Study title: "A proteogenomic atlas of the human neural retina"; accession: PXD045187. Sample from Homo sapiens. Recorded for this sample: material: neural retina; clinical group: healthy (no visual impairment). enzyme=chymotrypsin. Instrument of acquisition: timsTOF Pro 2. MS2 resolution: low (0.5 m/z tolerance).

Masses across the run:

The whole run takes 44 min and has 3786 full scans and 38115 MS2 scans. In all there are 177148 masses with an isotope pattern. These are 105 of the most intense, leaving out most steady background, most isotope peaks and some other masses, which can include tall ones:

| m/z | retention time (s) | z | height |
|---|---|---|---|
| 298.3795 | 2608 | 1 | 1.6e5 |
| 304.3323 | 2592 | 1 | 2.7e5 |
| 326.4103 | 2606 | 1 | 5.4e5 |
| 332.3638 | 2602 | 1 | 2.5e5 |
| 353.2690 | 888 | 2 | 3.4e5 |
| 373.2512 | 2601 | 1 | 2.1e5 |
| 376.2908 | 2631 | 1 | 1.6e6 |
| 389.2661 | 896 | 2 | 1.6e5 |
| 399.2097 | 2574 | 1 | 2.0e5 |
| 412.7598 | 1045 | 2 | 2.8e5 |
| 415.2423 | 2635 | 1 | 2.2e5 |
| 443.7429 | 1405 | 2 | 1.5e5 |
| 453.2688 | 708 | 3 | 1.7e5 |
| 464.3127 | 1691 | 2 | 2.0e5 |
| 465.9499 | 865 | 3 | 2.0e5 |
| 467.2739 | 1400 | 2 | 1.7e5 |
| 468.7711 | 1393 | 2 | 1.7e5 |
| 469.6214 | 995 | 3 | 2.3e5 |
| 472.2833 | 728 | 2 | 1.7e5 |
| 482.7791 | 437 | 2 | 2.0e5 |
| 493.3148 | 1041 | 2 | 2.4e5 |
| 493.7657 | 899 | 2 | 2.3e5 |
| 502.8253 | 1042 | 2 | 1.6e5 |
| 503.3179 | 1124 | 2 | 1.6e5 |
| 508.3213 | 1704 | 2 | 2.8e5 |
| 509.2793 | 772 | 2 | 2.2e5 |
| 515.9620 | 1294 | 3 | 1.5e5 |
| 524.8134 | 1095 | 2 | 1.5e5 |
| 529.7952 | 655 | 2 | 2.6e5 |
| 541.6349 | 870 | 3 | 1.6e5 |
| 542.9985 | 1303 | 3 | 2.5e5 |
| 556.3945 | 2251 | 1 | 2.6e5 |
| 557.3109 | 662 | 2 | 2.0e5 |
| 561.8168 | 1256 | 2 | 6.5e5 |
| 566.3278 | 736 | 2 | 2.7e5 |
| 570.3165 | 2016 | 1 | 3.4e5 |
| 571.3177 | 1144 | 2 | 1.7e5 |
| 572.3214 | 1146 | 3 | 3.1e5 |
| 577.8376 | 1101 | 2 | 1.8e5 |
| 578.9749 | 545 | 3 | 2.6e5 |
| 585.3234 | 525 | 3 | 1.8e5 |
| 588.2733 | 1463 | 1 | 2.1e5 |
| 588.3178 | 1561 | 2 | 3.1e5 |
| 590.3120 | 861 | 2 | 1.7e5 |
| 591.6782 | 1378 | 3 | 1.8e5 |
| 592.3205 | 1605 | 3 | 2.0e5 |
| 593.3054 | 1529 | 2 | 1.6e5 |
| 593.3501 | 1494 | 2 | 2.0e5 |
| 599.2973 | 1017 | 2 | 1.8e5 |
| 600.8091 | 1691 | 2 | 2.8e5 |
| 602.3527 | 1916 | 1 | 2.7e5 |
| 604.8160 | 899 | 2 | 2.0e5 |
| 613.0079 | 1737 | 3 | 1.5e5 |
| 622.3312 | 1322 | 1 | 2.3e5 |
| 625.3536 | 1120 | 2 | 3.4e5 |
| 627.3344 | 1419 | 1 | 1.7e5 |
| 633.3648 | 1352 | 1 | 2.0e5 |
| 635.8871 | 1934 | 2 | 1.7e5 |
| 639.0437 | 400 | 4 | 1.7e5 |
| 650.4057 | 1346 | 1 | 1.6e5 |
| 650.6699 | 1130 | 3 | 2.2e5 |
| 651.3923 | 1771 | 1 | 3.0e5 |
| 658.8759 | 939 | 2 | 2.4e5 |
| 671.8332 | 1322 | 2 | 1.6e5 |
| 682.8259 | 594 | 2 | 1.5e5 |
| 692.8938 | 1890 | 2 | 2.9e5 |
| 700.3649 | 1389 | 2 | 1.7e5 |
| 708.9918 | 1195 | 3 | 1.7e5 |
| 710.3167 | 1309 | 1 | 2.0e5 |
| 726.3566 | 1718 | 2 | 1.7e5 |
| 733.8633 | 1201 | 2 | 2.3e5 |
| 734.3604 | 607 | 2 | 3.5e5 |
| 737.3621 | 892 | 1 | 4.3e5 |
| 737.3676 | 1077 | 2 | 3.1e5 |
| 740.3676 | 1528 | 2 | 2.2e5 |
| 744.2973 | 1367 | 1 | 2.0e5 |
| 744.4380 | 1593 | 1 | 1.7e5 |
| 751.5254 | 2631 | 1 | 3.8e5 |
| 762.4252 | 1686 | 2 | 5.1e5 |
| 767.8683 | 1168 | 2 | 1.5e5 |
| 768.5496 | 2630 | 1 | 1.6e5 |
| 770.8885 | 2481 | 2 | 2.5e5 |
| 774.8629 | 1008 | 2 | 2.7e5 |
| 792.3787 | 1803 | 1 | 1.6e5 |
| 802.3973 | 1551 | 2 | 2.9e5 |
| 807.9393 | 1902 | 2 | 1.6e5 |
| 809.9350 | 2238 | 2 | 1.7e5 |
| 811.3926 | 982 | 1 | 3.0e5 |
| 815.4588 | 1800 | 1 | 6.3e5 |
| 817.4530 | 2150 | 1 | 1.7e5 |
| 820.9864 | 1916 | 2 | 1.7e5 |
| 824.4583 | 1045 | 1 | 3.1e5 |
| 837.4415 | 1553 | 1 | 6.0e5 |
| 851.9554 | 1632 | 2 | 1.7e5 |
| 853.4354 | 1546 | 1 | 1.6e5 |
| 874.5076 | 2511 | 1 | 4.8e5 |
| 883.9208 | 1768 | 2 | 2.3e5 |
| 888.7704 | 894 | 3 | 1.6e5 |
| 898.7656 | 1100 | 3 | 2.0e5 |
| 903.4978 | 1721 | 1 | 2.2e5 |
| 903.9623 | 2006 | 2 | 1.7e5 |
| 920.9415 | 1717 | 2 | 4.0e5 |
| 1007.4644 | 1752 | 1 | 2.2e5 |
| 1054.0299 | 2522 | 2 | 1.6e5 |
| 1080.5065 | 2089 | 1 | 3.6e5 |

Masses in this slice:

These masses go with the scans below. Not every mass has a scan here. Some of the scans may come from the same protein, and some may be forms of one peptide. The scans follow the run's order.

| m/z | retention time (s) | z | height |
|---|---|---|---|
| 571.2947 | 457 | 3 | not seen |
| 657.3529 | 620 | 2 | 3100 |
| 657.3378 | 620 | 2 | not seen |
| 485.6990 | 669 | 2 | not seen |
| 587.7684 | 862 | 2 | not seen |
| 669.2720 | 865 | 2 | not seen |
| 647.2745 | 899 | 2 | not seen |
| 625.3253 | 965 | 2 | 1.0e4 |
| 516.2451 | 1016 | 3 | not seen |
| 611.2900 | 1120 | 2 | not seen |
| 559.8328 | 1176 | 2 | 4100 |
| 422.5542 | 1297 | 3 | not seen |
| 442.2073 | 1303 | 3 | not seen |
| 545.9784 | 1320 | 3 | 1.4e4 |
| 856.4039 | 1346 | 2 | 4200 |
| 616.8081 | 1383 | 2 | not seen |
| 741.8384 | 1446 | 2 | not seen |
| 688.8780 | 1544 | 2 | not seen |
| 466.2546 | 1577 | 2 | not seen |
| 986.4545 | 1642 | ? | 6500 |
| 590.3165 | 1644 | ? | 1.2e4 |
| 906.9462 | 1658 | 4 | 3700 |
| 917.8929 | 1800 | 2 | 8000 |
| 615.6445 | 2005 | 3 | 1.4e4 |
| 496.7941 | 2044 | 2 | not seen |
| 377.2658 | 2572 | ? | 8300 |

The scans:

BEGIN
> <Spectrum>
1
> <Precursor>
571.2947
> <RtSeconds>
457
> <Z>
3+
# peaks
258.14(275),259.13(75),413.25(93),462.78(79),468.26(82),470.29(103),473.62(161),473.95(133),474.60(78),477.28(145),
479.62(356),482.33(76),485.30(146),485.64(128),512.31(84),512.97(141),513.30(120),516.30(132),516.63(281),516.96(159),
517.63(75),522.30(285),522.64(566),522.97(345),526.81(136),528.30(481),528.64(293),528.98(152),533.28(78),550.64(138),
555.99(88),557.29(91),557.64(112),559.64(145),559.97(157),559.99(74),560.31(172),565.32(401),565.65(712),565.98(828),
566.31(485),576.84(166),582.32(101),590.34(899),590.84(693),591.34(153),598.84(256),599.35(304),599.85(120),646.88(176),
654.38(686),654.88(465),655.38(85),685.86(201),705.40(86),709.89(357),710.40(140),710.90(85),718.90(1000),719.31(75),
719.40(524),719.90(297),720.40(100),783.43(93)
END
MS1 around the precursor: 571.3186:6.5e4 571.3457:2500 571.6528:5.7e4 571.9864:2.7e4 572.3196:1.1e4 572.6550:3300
Peaks accounted for: nothing assigned
Suggested sequence: no reliable match

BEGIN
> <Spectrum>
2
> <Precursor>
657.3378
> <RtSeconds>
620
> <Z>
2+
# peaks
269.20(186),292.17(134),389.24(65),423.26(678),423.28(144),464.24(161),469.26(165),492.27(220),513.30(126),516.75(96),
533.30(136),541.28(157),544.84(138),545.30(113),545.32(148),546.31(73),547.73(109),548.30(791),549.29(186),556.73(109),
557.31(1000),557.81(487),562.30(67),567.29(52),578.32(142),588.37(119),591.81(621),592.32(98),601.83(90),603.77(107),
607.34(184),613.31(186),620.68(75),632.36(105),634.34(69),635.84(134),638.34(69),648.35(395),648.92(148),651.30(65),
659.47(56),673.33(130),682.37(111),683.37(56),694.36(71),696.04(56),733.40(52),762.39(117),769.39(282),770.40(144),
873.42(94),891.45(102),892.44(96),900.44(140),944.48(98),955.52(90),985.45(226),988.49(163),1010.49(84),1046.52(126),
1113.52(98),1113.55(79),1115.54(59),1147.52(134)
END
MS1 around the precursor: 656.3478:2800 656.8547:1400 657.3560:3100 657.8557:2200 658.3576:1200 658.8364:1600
Peaks accounted for: y2 269.20, y4 423.26, b5 545.32, y11-H2O++ 548.30, y11++ 557.31, b12++ 591.81, b6 632.36, precursor-H2O++ 648.35, y7 682.37, y7 M+1 683.37, b7 733.40, a8 762.39, y8 769.39, y8 M+1 770.40, b9-H2O 873.42, b9 891.45, y10 985.45, b10 988.49, y11 1113.52
Suggested sequence: TVKSESTGTPGHL
Probability: 99%

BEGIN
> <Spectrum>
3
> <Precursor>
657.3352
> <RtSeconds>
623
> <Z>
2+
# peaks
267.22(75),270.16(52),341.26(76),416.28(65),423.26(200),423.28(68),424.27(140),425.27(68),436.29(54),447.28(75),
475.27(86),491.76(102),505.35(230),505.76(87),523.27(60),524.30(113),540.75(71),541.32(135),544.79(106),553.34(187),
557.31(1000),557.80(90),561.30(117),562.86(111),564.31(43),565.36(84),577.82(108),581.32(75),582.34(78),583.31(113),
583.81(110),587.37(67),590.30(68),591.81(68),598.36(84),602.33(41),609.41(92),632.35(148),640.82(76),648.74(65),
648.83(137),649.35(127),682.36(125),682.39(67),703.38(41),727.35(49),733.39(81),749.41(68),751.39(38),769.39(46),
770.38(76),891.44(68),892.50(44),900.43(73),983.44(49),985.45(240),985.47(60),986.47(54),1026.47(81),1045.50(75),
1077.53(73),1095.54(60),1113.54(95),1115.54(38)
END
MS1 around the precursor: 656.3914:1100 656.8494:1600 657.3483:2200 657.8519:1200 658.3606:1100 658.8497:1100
Same precursor as scan 2 and at about the same time. Shared peaks include that scan's b7, b9, y4, y7, y8, y10, y11 and y11++.
Peaks accounted for: b4 416.28, y4 423.26, y5 524.30, y11++ 557.31, y6 581.32, b6 632.35, y7 682.36, b7 733.39, y8-H2O 751.39, y8 769.39, b9 891.44, b9 M+1 892.50, y10 985.45, b11 1045.50, y11-H2O 1095.54, y11 1113.54
Suggested sequence: TVKSESTGTPGHL
Probability: 99%

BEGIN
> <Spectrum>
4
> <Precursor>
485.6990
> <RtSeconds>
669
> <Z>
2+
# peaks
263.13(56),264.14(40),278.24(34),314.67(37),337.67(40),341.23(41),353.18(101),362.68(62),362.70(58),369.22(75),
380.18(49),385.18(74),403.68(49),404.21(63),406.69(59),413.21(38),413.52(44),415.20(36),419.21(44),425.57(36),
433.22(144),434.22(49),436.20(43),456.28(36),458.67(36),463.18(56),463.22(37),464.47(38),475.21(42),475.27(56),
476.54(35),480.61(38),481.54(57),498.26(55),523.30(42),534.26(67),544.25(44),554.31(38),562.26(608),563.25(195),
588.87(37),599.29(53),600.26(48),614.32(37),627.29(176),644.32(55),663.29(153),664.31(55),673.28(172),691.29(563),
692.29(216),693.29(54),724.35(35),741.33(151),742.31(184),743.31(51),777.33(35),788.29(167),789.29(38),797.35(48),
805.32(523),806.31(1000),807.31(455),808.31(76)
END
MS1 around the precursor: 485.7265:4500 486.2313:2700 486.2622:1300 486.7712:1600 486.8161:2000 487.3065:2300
Peaks accounted for: nothing assigned
Suggested sequence: no peptide assigned

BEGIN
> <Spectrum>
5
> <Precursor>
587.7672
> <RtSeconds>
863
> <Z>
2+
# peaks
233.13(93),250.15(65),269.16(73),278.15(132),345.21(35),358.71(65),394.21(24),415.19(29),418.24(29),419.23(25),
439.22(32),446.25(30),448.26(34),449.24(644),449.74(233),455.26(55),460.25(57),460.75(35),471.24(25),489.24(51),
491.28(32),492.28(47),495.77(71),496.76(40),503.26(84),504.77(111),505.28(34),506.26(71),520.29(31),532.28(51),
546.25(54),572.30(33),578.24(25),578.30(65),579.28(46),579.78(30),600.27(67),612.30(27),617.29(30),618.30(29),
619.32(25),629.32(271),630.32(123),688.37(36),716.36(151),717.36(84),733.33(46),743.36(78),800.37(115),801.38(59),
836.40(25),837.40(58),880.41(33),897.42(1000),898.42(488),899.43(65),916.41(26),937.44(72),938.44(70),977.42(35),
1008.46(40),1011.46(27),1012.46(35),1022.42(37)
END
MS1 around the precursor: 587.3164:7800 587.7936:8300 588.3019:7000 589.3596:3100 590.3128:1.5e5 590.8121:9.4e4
Peaks accounted for: a2 250.15, b2 278.15, b4-NH3 415.19, y8++ 449.24, y9++ 506.26, y4 532.28, b5 546.25, y5-NH3 612.30, y5 629.32, y5 M+1 630.32, y6 743.36, y7 800.37, y7 M+1 801.38, y8-NH3 880.41, y8 897.42, y8 M+1 898.42, y9 1011.46
Suggested sequence: YNPGNPHNVY
Probability: 99%

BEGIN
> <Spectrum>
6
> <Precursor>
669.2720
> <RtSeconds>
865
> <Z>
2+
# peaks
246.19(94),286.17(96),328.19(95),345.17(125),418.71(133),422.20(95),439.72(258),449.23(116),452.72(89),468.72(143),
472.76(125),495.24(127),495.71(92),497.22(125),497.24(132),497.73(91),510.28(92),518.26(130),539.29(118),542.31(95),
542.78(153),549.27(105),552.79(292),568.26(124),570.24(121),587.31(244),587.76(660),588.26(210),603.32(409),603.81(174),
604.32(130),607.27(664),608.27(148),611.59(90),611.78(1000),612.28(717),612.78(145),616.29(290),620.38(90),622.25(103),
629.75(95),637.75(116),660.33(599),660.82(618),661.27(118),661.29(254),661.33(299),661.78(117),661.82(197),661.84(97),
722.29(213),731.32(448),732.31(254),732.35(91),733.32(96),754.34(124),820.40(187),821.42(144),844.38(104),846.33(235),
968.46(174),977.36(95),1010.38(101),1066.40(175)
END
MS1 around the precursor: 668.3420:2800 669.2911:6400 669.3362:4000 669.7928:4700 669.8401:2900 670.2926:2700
Peaks accounted for: y2 345.17, b5 607.27, b5 M+1 608.27, y9++ 611.78, y4 616.29, precursor-H2O++ 660.33, b6 722.29, y5 731.32, y5 M+1 732.31, y6 846.33, y8 1066.40
Suggested sequence: DRGYDDRDYY
Probability: 99%

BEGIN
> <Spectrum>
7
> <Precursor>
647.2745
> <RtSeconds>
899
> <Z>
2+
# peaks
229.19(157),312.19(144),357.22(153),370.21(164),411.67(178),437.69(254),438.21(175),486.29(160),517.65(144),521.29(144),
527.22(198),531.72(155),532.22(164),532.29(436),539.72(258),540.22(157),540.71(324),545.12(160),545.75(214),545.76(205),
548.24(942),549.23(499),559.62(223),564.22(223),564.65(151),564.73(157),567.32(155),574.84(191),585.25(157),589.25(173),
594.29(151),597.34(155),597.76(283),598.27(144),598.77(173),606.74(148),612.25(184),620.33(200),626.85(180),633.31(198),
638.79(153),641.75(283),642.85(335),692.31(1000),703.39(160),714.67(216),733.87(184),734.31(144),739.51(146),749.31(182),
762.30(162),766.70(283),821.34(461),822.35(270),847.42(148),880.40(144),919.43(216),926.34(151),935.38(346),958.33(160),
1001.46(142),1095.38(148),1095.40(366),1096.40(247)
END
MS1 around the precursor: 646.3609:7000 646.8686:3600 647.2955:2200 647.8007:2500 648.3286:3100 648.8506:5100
Peaks accounted for: y4 532.29, y8++ 548.24, b5-NH3 585.25, y9++ 597.76, y5 692.31, a6 734.31, b6 762.30, y6 821.34, y6 M+1 822.35, y7 935.38, y8 1095.40, y8 M+1 1096.40
Suggested sequence: VVC[+57.0215]NEC[+57.0215]GNRW
Probability: 99%

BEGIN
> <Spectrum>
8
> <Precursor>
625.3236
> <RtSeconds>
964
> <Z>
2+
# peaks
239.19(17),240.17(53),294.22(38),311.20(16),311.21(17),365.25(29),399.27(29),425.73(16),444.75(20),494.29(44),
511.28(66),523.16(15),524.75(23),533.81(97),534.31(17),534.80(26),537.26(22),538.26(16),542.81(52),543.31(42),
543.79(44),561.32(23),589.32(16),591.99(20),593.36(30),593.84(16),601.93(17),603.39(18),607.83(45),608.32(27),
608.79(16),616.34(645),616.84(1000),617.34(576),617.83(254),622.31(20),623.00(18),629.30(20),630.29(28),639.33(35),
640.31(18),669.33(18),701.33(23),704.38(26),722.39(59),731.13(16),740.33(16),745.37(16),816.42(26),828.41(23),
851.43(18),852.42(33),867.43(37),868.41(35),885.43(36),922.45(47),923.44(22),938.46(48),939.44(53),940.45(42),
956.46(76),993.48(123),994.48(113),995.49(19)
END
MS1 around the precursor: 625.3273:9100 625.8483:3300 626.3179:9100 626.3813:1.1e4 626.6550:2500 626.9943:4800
Peaks accounted for: b2-NH3 240.17, y2 294.22, y3 365.25, b4 399.27, y4 494.29, b5-NH3 511.28, b10-H2O++ 533.81, y10++ 561.32, y5 593.36, precursor-H2O++ 616.34, a6 629.30, b6-H2O 639.33, y6-H2O 704.38, y6 722.39, b8-H2O 867.43, b8 885.43, y8 922.45, y8 M+1 923.44, b9-H2O 938.46, b9-NH3 939.44, b9 956.46, y9 993.48
Suggested sequence: QKAAEEVEAKF
Probability: 99%

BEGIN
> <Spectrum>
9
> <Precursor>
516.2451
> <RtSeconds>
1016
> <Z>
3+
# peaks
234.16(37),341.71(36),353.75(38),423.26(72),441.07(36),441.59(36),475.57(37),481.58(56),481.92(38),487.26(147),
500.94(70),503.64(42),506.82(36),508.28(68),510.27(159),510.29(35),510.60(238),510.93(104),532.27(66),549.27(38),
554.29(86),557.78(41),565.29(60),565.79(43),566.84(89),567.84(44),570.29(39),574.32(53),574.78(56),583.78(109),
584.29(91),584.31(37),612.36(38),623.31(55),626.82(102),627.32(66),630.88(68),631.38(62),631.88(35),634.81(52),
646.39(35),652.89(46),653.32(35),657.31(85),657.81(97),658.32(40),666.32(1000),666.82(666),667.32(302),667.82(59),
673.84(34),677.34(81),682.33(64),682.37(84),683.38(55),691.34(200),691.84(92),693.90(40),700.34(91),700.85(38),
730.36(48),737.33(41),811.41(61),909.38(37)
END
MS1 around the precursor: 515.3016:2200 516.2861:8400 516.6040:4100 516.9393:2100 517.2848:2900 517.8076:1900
Peaks accounted for: y3 423.26, y12+++ 487.26, y8++ 508.28, precursor-H2O+++ 510.60, b5 532.27, y4 554.29, y9++ 565.29, b11++ 626.82, y11-H2O++ 657.31, y11++ 666.32, y5 682.37, b12++ 691.34, y12++ 730.36, y6 811.41
Suggested sequence: SKSDNFGEKMKEF
Probability: 99%

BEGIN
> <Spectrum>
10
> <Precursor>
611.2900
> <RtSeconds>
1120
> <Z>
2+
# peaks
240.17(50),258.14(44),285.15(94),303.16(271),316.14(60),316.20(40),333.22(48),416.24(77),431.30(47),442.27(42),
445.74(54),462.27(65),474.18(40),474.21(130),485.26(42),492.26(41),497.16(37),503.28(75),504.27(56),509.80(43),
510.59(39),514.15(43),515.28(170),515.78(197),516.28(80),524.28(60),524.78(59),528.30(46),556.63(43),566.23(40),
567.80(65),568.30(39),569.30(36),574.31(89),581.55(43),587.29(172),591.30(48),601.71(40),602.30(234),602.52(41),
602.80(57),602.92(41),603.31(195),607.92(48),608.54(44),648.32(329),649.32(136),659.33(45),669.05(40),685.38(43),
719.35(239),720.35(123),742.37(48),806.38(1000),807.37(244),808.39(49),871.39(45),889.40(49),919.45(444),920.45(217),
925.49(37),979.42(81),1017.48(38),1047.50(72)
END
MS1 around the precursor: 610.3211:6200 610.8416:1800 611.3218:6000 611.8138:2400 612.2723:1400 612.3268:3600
Peaks accounted for: b3-H2O 285.15, b3 303.16, y2 333.22, b4 416.24, y3 462.27, b5-H2O 485.26, b5 503.28, y9-H2O++ 515.28, y9++ 524.28, y10++ 567.80, b6 574.31, y4 591.30, precursor-H2O++ 602.30, y5 648.32, y5 M+1 649.32, y6 719.35, y6 M+1 720.35, b8-H2O 742.37, y7 806.38, y7 M+1 807.37, b9-H2O 871.39, b9 889.40, y8 919.45, y8 M+1 920.45, b10 1017.48, y9 1047.50
Suggested sequence: SSQISAGEEKW
Probability: 99%

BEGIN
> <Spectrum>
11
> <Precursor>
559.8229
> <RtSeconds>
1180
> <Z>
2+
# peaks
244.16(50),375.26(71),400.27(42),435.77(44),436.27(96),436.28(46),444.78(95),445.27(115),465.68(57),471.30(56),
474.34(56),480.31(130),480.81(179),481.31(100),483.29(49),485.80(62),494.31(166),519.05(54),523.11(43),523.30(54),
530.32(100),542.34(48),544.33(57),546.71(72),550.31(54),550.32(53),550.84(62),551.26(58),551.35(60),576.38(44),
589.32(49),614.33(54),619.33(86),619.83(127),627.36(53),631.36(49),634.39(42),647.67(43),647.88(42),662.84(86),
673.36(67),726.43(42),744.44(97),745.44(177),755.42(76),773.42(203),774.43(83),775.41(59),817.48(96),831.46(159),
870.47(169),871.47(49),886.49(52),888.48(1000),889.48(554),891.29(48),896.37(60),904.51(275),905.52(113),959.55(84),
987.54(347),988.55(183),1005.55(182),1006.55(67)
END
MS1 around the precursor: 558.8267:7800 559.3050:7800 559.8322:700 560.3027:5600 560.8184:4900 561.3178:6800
Peaks accounted for: y4 375.26, b10++ 444.78, y5 474.34, b11++ or y11-H2O++ 494.31, b6 544.33, precursor-H2O++ 550.84, y7-H2O 614.33, b7-H2O 627.36, b8-H2O 726.43, b8 744.44, y9 817.48, b9 831.46, b10-H2O 870.47, y10-H2O 886.49, b10 888.48, b10 M+1 889.48, y10 904.51, y10 M+1 905.52, a11 959.55, b11 987.54, y11 1005.55, y11 M+1 1006.55
Suggested sequence: ITSGKGTVSGVL
Probability: 99%

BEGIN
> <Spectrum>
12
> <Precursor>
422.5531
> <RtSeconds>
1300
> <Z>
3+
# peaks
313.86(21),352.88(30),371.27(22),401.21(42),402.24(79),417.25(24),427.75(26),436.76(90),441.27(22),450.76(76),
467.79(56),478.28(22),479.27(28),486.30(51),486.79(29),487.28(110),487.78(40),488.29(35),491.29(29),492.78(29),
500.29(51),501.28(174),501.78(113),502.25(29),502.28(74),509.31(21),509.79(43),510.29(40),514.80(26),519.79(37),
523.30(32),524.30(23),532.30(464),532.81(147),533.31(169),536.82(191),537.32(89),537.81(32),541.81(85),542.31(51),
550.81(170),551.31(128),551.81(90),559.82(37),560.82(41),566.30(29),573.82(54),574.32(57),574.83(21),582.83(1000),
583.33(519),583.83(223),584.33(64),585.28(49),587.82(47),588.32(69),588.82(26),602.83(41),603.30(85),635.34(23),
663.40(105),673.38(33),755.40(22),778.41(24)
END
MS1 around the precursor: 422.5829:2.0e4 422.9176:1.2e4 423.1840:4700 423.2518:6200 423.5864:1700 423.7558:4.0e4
Peaks accounted for: b7++ 436.76, b8++ 501.28, y8++ 532.30, b9-H2O++ 541.81, b9++ 550.81, y9++ 582.83, b5 603.30, y5 663.40, y6 778.41
Suggested sequence: TTERDLREVF
Probability: 99%

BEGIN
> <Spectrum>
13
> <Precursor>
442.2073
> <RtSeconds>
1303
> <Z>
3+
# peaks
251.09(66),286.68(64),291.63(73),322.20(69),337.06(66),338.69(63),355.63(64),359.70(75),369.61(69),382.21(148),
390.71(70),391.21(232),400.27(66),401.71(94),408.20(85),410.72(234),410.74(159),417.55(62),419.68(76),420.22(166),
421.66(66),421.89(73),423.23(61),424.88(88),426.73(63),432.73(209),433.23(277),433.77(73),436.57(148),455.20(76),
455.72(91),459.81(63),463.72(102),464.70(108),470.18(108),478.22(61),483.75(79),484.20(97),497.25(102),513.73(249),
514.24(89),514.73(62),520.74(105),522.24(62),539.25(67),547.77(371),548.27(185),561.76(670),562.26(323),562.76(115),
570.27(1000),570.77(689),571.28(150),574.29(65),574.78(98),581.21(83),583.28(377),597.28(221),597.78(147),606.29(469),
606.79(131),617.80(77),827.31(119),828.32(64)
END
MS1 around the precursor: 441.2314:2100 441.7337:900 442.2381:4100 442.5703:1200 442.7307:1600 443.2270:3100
Peaks accounted for: nothing assigned
Suggested sequence: unidentified

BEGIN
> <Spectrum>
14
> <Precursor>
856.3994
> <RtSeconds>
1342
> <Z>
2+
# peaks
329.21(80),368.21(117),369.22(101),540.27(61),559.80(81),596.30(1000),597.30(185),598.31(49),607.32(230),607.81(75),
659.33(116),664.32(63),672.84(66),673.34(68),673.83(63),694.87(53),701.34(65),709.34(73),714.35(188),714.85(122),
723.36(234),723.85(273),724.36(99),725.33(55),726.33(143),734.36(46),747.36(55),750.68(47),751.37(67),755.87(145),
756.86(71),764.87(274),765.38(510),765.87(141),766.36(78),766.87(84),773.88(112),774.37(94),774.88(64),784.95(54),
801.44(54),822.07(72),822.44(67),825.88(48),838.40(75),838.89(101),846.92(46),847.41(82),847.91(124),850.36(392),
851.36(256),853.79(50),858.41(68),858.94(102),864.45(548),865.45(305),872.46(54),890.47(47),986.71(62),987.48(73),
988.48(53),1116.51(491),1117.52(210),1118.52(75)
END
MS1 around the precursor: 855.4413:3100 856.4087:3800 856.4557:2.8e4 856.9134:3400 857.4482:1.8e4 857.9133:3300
Peaks accounted for: b3 329.21, y3 368.21, b5-H2O 540.27, y5 596.30, y5 M+1 597.30, b11++ 607.32, b6 714.35, b13++ 723.36, y6 725.33, b14++ 773.88, b7 801.44, y7-H2O 822.44, precursor-H2O++ 847.41, b8 872.46, b9 987.48, b9 M+1 988.48, b10 1116.51, b10 M+1 1117.52
Suggested sequence: TQVQTRSADEPMTTF
Probability: 99%

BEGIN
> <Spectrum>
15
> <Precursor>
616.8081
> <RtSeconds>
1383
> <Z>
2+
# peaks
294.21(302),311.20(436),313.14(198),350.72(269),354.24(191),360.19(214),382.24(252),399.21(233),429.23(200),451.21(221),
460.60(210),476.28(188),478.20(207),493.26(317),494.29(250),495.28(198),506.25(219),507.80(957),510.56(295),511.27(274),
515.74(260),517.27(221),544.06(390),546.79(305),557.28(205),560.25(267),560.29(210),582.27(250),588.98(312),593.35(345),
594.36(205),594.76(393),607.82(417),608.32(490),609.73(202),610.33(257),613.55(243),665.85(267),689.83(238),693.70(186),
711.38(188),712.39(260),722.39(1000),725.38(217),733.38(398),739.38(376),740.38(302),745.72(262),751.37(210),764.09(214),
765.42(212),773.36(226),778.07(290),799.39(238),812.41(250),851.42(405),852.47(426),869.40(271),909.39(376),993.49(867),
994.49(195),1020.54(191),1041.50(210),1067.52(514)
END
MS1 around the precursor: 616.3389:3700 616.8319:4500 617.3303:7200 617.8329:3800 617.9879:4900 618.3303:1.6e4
Relative to scan 8, this peptide measures about 17.03 Da lighter. Recurring here: that scan's y2, y5, y6 and y9. Moved by the same mass: scan 8's b4 to 382.24.
Peaks accounted for: y2 294.21, b3 311.20, a4 354.24, b4 382.24, y4-H2O 476.28, b5-H2O 493.26, b5 511.27, y5 593.35, precursor-H2O++ 607.82, a7 711.38, y6 722.39, b7 739.38, y7 851.42, y9 993.49, y9 M+1 994.49, b10 1067.52
Suggested sequence: [-17.0265]-QKAAEEVEAKF
Probability: 99%

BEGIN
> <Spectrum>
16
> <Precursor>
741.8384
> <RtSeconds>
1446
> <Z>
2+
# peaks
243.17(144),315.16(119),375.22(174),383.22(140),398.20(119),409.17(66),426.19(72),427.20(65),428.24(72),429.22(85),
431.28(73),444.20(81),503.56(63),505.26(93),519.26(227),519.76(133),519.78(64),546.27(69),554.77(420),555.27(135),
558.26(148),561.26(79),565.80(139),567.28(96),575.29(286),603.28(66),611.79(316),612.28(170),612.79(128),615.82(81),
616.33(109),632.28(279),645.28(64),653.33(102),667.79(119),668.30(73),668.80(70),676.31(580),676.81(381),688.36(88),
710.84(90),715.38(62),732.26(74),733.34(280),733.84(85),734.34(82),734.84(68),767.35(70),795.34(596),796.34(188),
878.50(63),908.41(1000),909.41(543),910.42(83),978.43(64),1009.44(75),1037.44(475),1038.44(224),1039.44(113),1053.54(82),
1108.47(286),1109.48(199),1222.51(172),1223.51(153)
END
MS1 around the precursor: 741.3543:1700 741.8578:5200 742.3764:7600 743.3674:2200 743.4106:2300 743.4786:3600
Peaks accounted for: y2-H2O 243.17, y3 375.22, b7++ 398.20, y4-H2O 428.24, y4-NH3 429.22, b9++ 519.26, b10++ 554.77, b5-NH3 or y5-NH3 558.26, y5 or b5 575.29, b11++ 611.79, b6 632.28, b12++ 676.31, y6 688.36, a7 767.35, b7 795.34, b7 M+1 796.34, y8 908.41, y8 M+1 909.41, y9-NH3 978.43, a9 1009.44, b9 1037.44, b9 M+1 1038.44, b10 1108.47, b10 M+1 1109.48, b11 1222.51, b11 M+1 1223.51
Suggested sequence: DTDRSGYIEANEL
Probability: 99%

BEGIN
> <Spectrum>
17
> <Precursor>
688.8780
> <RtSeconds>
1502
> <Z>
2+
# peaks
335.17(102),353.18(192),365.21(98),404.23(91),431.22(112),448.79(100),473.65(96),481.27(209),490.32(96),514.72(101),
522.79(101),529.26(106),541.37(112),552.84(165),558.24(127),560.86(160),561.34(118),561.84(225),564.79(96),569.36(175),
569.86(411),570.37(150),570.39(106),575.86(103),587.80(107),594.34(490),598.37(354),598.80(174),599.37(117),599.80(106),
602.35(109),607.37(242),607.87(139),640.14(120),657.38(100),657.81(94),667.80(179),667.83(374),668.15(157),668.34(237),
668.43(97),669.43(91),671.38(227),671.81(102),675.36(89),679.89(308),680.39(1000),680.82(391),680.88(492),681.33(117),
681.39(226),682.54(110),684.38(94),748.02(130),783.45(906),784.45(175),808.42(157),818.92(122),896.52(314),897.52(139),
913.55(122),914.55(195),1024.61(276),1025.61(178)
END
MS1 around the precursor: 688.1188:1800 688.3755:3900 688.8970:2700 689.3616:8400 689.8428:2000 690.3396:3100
Peaks accounted for: y3-H2O 335.17, y3 353.18, y4 481.27, a5 541.37, b5 569.36, b10++ 569.86, y5 594.34, b11++ 598.37, b6 668.34, precursor-H2O++ 679.89, precursor-NH3++ 680.82, b7 783.45, b7 M+1 784.45, y7 808.42, b8 896.52, b8 M+1 897.52, b9 1024.61, b9 M+1 1025.61
Suggested sequence: GRLLEVDLKNGY
Probability: 99%

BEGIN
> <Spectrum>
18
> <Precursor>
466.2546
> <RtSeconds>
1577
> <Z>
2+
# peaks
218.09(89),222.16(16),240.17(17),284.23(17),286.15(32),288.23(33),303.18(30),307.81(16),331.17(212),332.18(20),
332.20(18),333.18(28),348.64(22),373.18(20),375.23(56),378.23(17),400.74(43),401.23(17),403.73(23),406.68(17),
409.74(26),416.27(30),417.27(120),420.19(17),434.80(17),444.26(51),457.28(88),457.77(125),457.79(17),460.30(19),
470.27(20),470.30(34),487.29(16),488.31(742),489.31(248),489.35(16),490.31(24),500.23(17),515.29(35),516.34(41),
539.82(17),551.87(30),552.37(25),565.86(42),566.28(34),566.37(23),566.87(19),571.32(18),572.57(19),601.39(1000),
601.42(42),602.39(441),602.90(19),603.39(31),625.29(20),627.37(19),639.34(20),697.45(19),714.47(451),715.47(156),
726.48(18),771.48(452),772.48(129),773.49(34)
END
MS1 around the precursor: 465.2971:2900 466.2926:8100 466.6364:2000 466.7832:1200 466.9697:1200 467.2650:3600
Peaks accounted for: b2 218.09, y2 288.23, a3 303.18, b3 331.17, a4 416.27, y3 417.27, b4 444.26, precursor-H2O++ 457.28, y4-H2O 470.30, y4 488.31, y4 M+1 489.31, b5 515.29, y5 601.39, y6 714.47, y6 M+1 715.47, y7 771.48, y7 M+1 772.48
Suggested sequence: C[+57.0215]GLLAERL
Probability: 99%

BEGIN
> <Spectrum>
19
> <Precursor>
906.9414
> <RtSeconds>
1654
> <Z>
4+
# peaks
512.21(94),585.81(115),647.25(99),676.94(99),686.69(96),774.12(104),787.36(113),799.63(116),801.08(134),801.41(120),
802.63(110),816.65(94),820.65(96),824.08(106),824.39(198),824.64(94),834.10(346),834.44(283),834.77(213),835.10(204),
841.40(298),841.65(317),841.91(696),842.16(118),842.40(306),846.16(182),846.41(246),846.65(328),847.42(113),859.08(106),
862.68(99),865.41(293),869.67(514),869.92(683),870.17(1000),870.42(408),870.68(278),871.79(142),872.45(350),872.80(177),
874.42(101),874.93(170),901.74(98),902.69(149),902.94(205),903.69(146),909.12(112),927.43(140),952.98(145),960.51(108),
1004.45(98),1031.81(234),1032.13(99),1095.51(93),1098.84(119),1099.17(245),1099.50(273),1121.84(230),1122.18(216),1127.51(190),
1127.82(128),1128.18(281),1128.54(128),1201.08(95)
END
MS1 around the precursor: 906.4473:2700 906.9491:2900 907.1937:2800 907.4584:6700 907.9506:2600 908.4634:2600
Peaks accounted for: nothing assigned
Suggested sequence: no peptide assigned

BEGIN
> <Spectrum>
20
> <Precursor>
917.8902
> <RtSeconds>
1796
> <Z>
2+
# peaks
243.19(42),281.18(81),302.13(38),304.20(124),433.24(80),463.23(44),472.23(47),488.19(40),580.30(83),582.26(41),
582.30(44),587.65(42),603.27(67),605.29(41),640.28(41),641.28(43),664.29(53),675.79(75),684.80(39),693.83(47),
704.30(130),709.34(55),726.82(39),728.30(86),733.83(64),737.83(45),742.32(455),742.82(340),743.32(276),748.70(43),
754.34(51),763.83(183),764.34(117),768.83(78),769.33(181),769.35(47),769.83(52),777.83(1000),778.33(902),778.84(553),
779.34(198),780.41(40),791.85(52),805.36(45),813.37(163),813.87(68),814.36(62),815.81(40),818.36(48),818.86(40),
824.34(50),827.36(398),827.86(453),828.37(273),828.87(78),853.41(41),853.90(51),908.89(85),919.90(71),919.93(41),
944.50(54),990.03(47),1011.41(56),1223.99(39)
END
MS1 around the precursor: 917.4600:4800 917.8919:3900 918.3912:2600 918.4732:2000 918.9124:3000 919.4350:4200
Peaks accounted for: y2 281.18, b3 304.20, b4 433.24, b5 580.30, y5 582.30, b6 709.34, b13++ 742.32, b14++ 777.83, b7 824.34, b15++ 827.36, precursor-H2O++ 908.89, y9 1011.41
Suggested sequence: GFVEFEDSRDADDAVY
Probability: 99%

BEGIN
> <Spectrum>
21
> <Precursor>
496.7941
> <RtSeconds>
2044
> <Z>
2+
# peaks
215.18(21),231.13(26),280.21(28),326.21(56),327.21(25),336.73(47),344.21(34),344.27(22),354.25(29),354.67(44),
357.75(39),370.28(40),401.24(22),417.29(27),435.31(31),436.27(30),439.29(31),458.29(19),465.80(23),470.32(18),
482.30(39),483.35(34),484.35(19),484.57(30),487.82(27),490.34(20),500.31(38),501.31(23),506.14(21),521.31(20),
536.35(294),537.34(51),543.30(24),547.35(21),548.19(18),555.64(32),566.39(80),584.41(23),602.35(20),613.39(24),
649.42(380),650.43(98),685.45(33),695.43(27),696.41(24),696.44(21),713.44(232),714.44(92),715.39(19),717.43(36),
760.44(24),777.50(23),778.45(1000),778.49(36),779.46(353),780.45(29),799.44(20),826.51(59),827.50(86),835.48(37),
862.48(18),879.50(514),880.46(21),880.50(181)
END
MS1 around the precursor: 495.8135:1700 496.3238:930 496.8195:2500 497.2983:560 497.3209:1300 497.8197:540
Peaks accounted for: b2 215.18, b3-H2O 326.21, b3 344.21, y3-H2O 417.29, y3 435.31, b4-H2O 439.29, y4 536.35, y4 M+1 537.34, y5 649.42, y5 M+1 650.43, b6 714.44, b6 M+1 715.39, y6-H2O 760.44, y6 778.45, b7 827.50, y7 879.50, y7 M+1 880.46
Suggested sequence: LTELTRLF
Probability: 90%

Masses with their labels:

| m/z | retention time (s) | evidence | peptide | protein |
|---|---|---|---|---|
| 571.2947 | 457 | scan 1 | unknown | - |
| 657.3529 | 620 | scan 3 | TVKSESTGTPGHL | OXR1 |
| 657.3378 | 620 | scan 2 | TVKSESTGTPGHL | OXR1 |
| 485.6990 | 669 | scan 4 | unknown | - |
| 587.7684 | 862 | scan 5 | YNPGNPHNVY | WBP2 |
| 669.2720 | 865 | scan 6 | DRGYDDRDYY | TRA2B |
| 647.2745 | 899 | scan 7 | VVC[+57.0215]NEC[+57.0215]GNRW | TCEA1 (or a close relative) |
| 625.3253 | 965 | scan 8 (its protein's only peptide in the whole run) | QKAAEEVEAKF | CHCHD3 (rests on one peptide) |
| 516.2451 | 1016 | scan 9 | SKSDNFGEKMKEF | CALB2 |
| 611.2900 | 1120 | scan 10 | SSQISAGEEKW | MTDH |
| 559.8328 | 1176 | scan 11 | ITSGKGTVSGVL | OXR1 |
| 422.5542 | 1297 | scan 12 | TTERDLREVF | TRA2B (or a close relative) |
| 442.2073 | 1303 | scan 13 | unknown | - |
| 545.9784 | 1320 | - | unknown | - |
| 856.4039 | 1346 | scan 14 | TQVQTRSADEPMTTF | TCEA1 |
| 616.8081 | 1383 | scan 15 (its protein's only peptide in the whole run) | [-17.0265]-QKAAEEVEAKF | CHCHD3 (rests on one peptide) |
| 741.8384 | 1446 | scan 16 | DTDRSGYIEANEL | CALB2 |
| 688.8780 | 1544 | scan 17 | GRLLEVDLKNGY | SRSF6 |
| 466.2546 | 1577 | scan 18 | C[+57.0215]GLLAERL | MIF |
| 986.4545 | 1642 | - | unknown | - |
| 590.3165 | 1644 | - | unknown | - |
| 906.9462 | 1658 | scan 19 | unknown | - |
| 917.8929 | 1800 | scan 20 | GFVEFEDSRDADDAVY | SRSF6 |
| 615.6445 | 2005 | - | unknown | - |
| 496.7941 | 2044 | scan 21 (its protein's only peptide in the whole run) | LTELTRLF | SRP14 (rests on one peptide) |
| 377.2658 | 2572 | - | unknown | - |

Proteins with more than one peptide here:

- Scans 2, 3 and 11: 2 peptides of Oxidation resistance protein 1 (OXR1, Q8N573). These scans cover residues 222-233 and 383-395 of its 874 residues.
- Scans 6 and 12: 2 peptides of Transformer-2 protein homolog beta (TRA2B, P62995). These scans cover residues 129-138 and 227-236 of its 288 residues. 1 of the peptides could also come from a close relative.
- Scans 7 and 14: 2 peptides of Transcription elongation factor A protein 1 (TCEA1, P23193). These scans cover residues 274-298 of its 301 residues. 1 of the peptides could also come from a close relative.
- Scans 9 and 16: 2 peptides of Calretinin (CALB2, P22676). These scans cover residues 59-71 and 120-132 of its 271 residues.
- Scans 17 and 20: 2 peptides of Serine/arginine-rich splicing factor 6 (SRSF6, Q13247). These scans cover residues 26-53 of its 344 residues.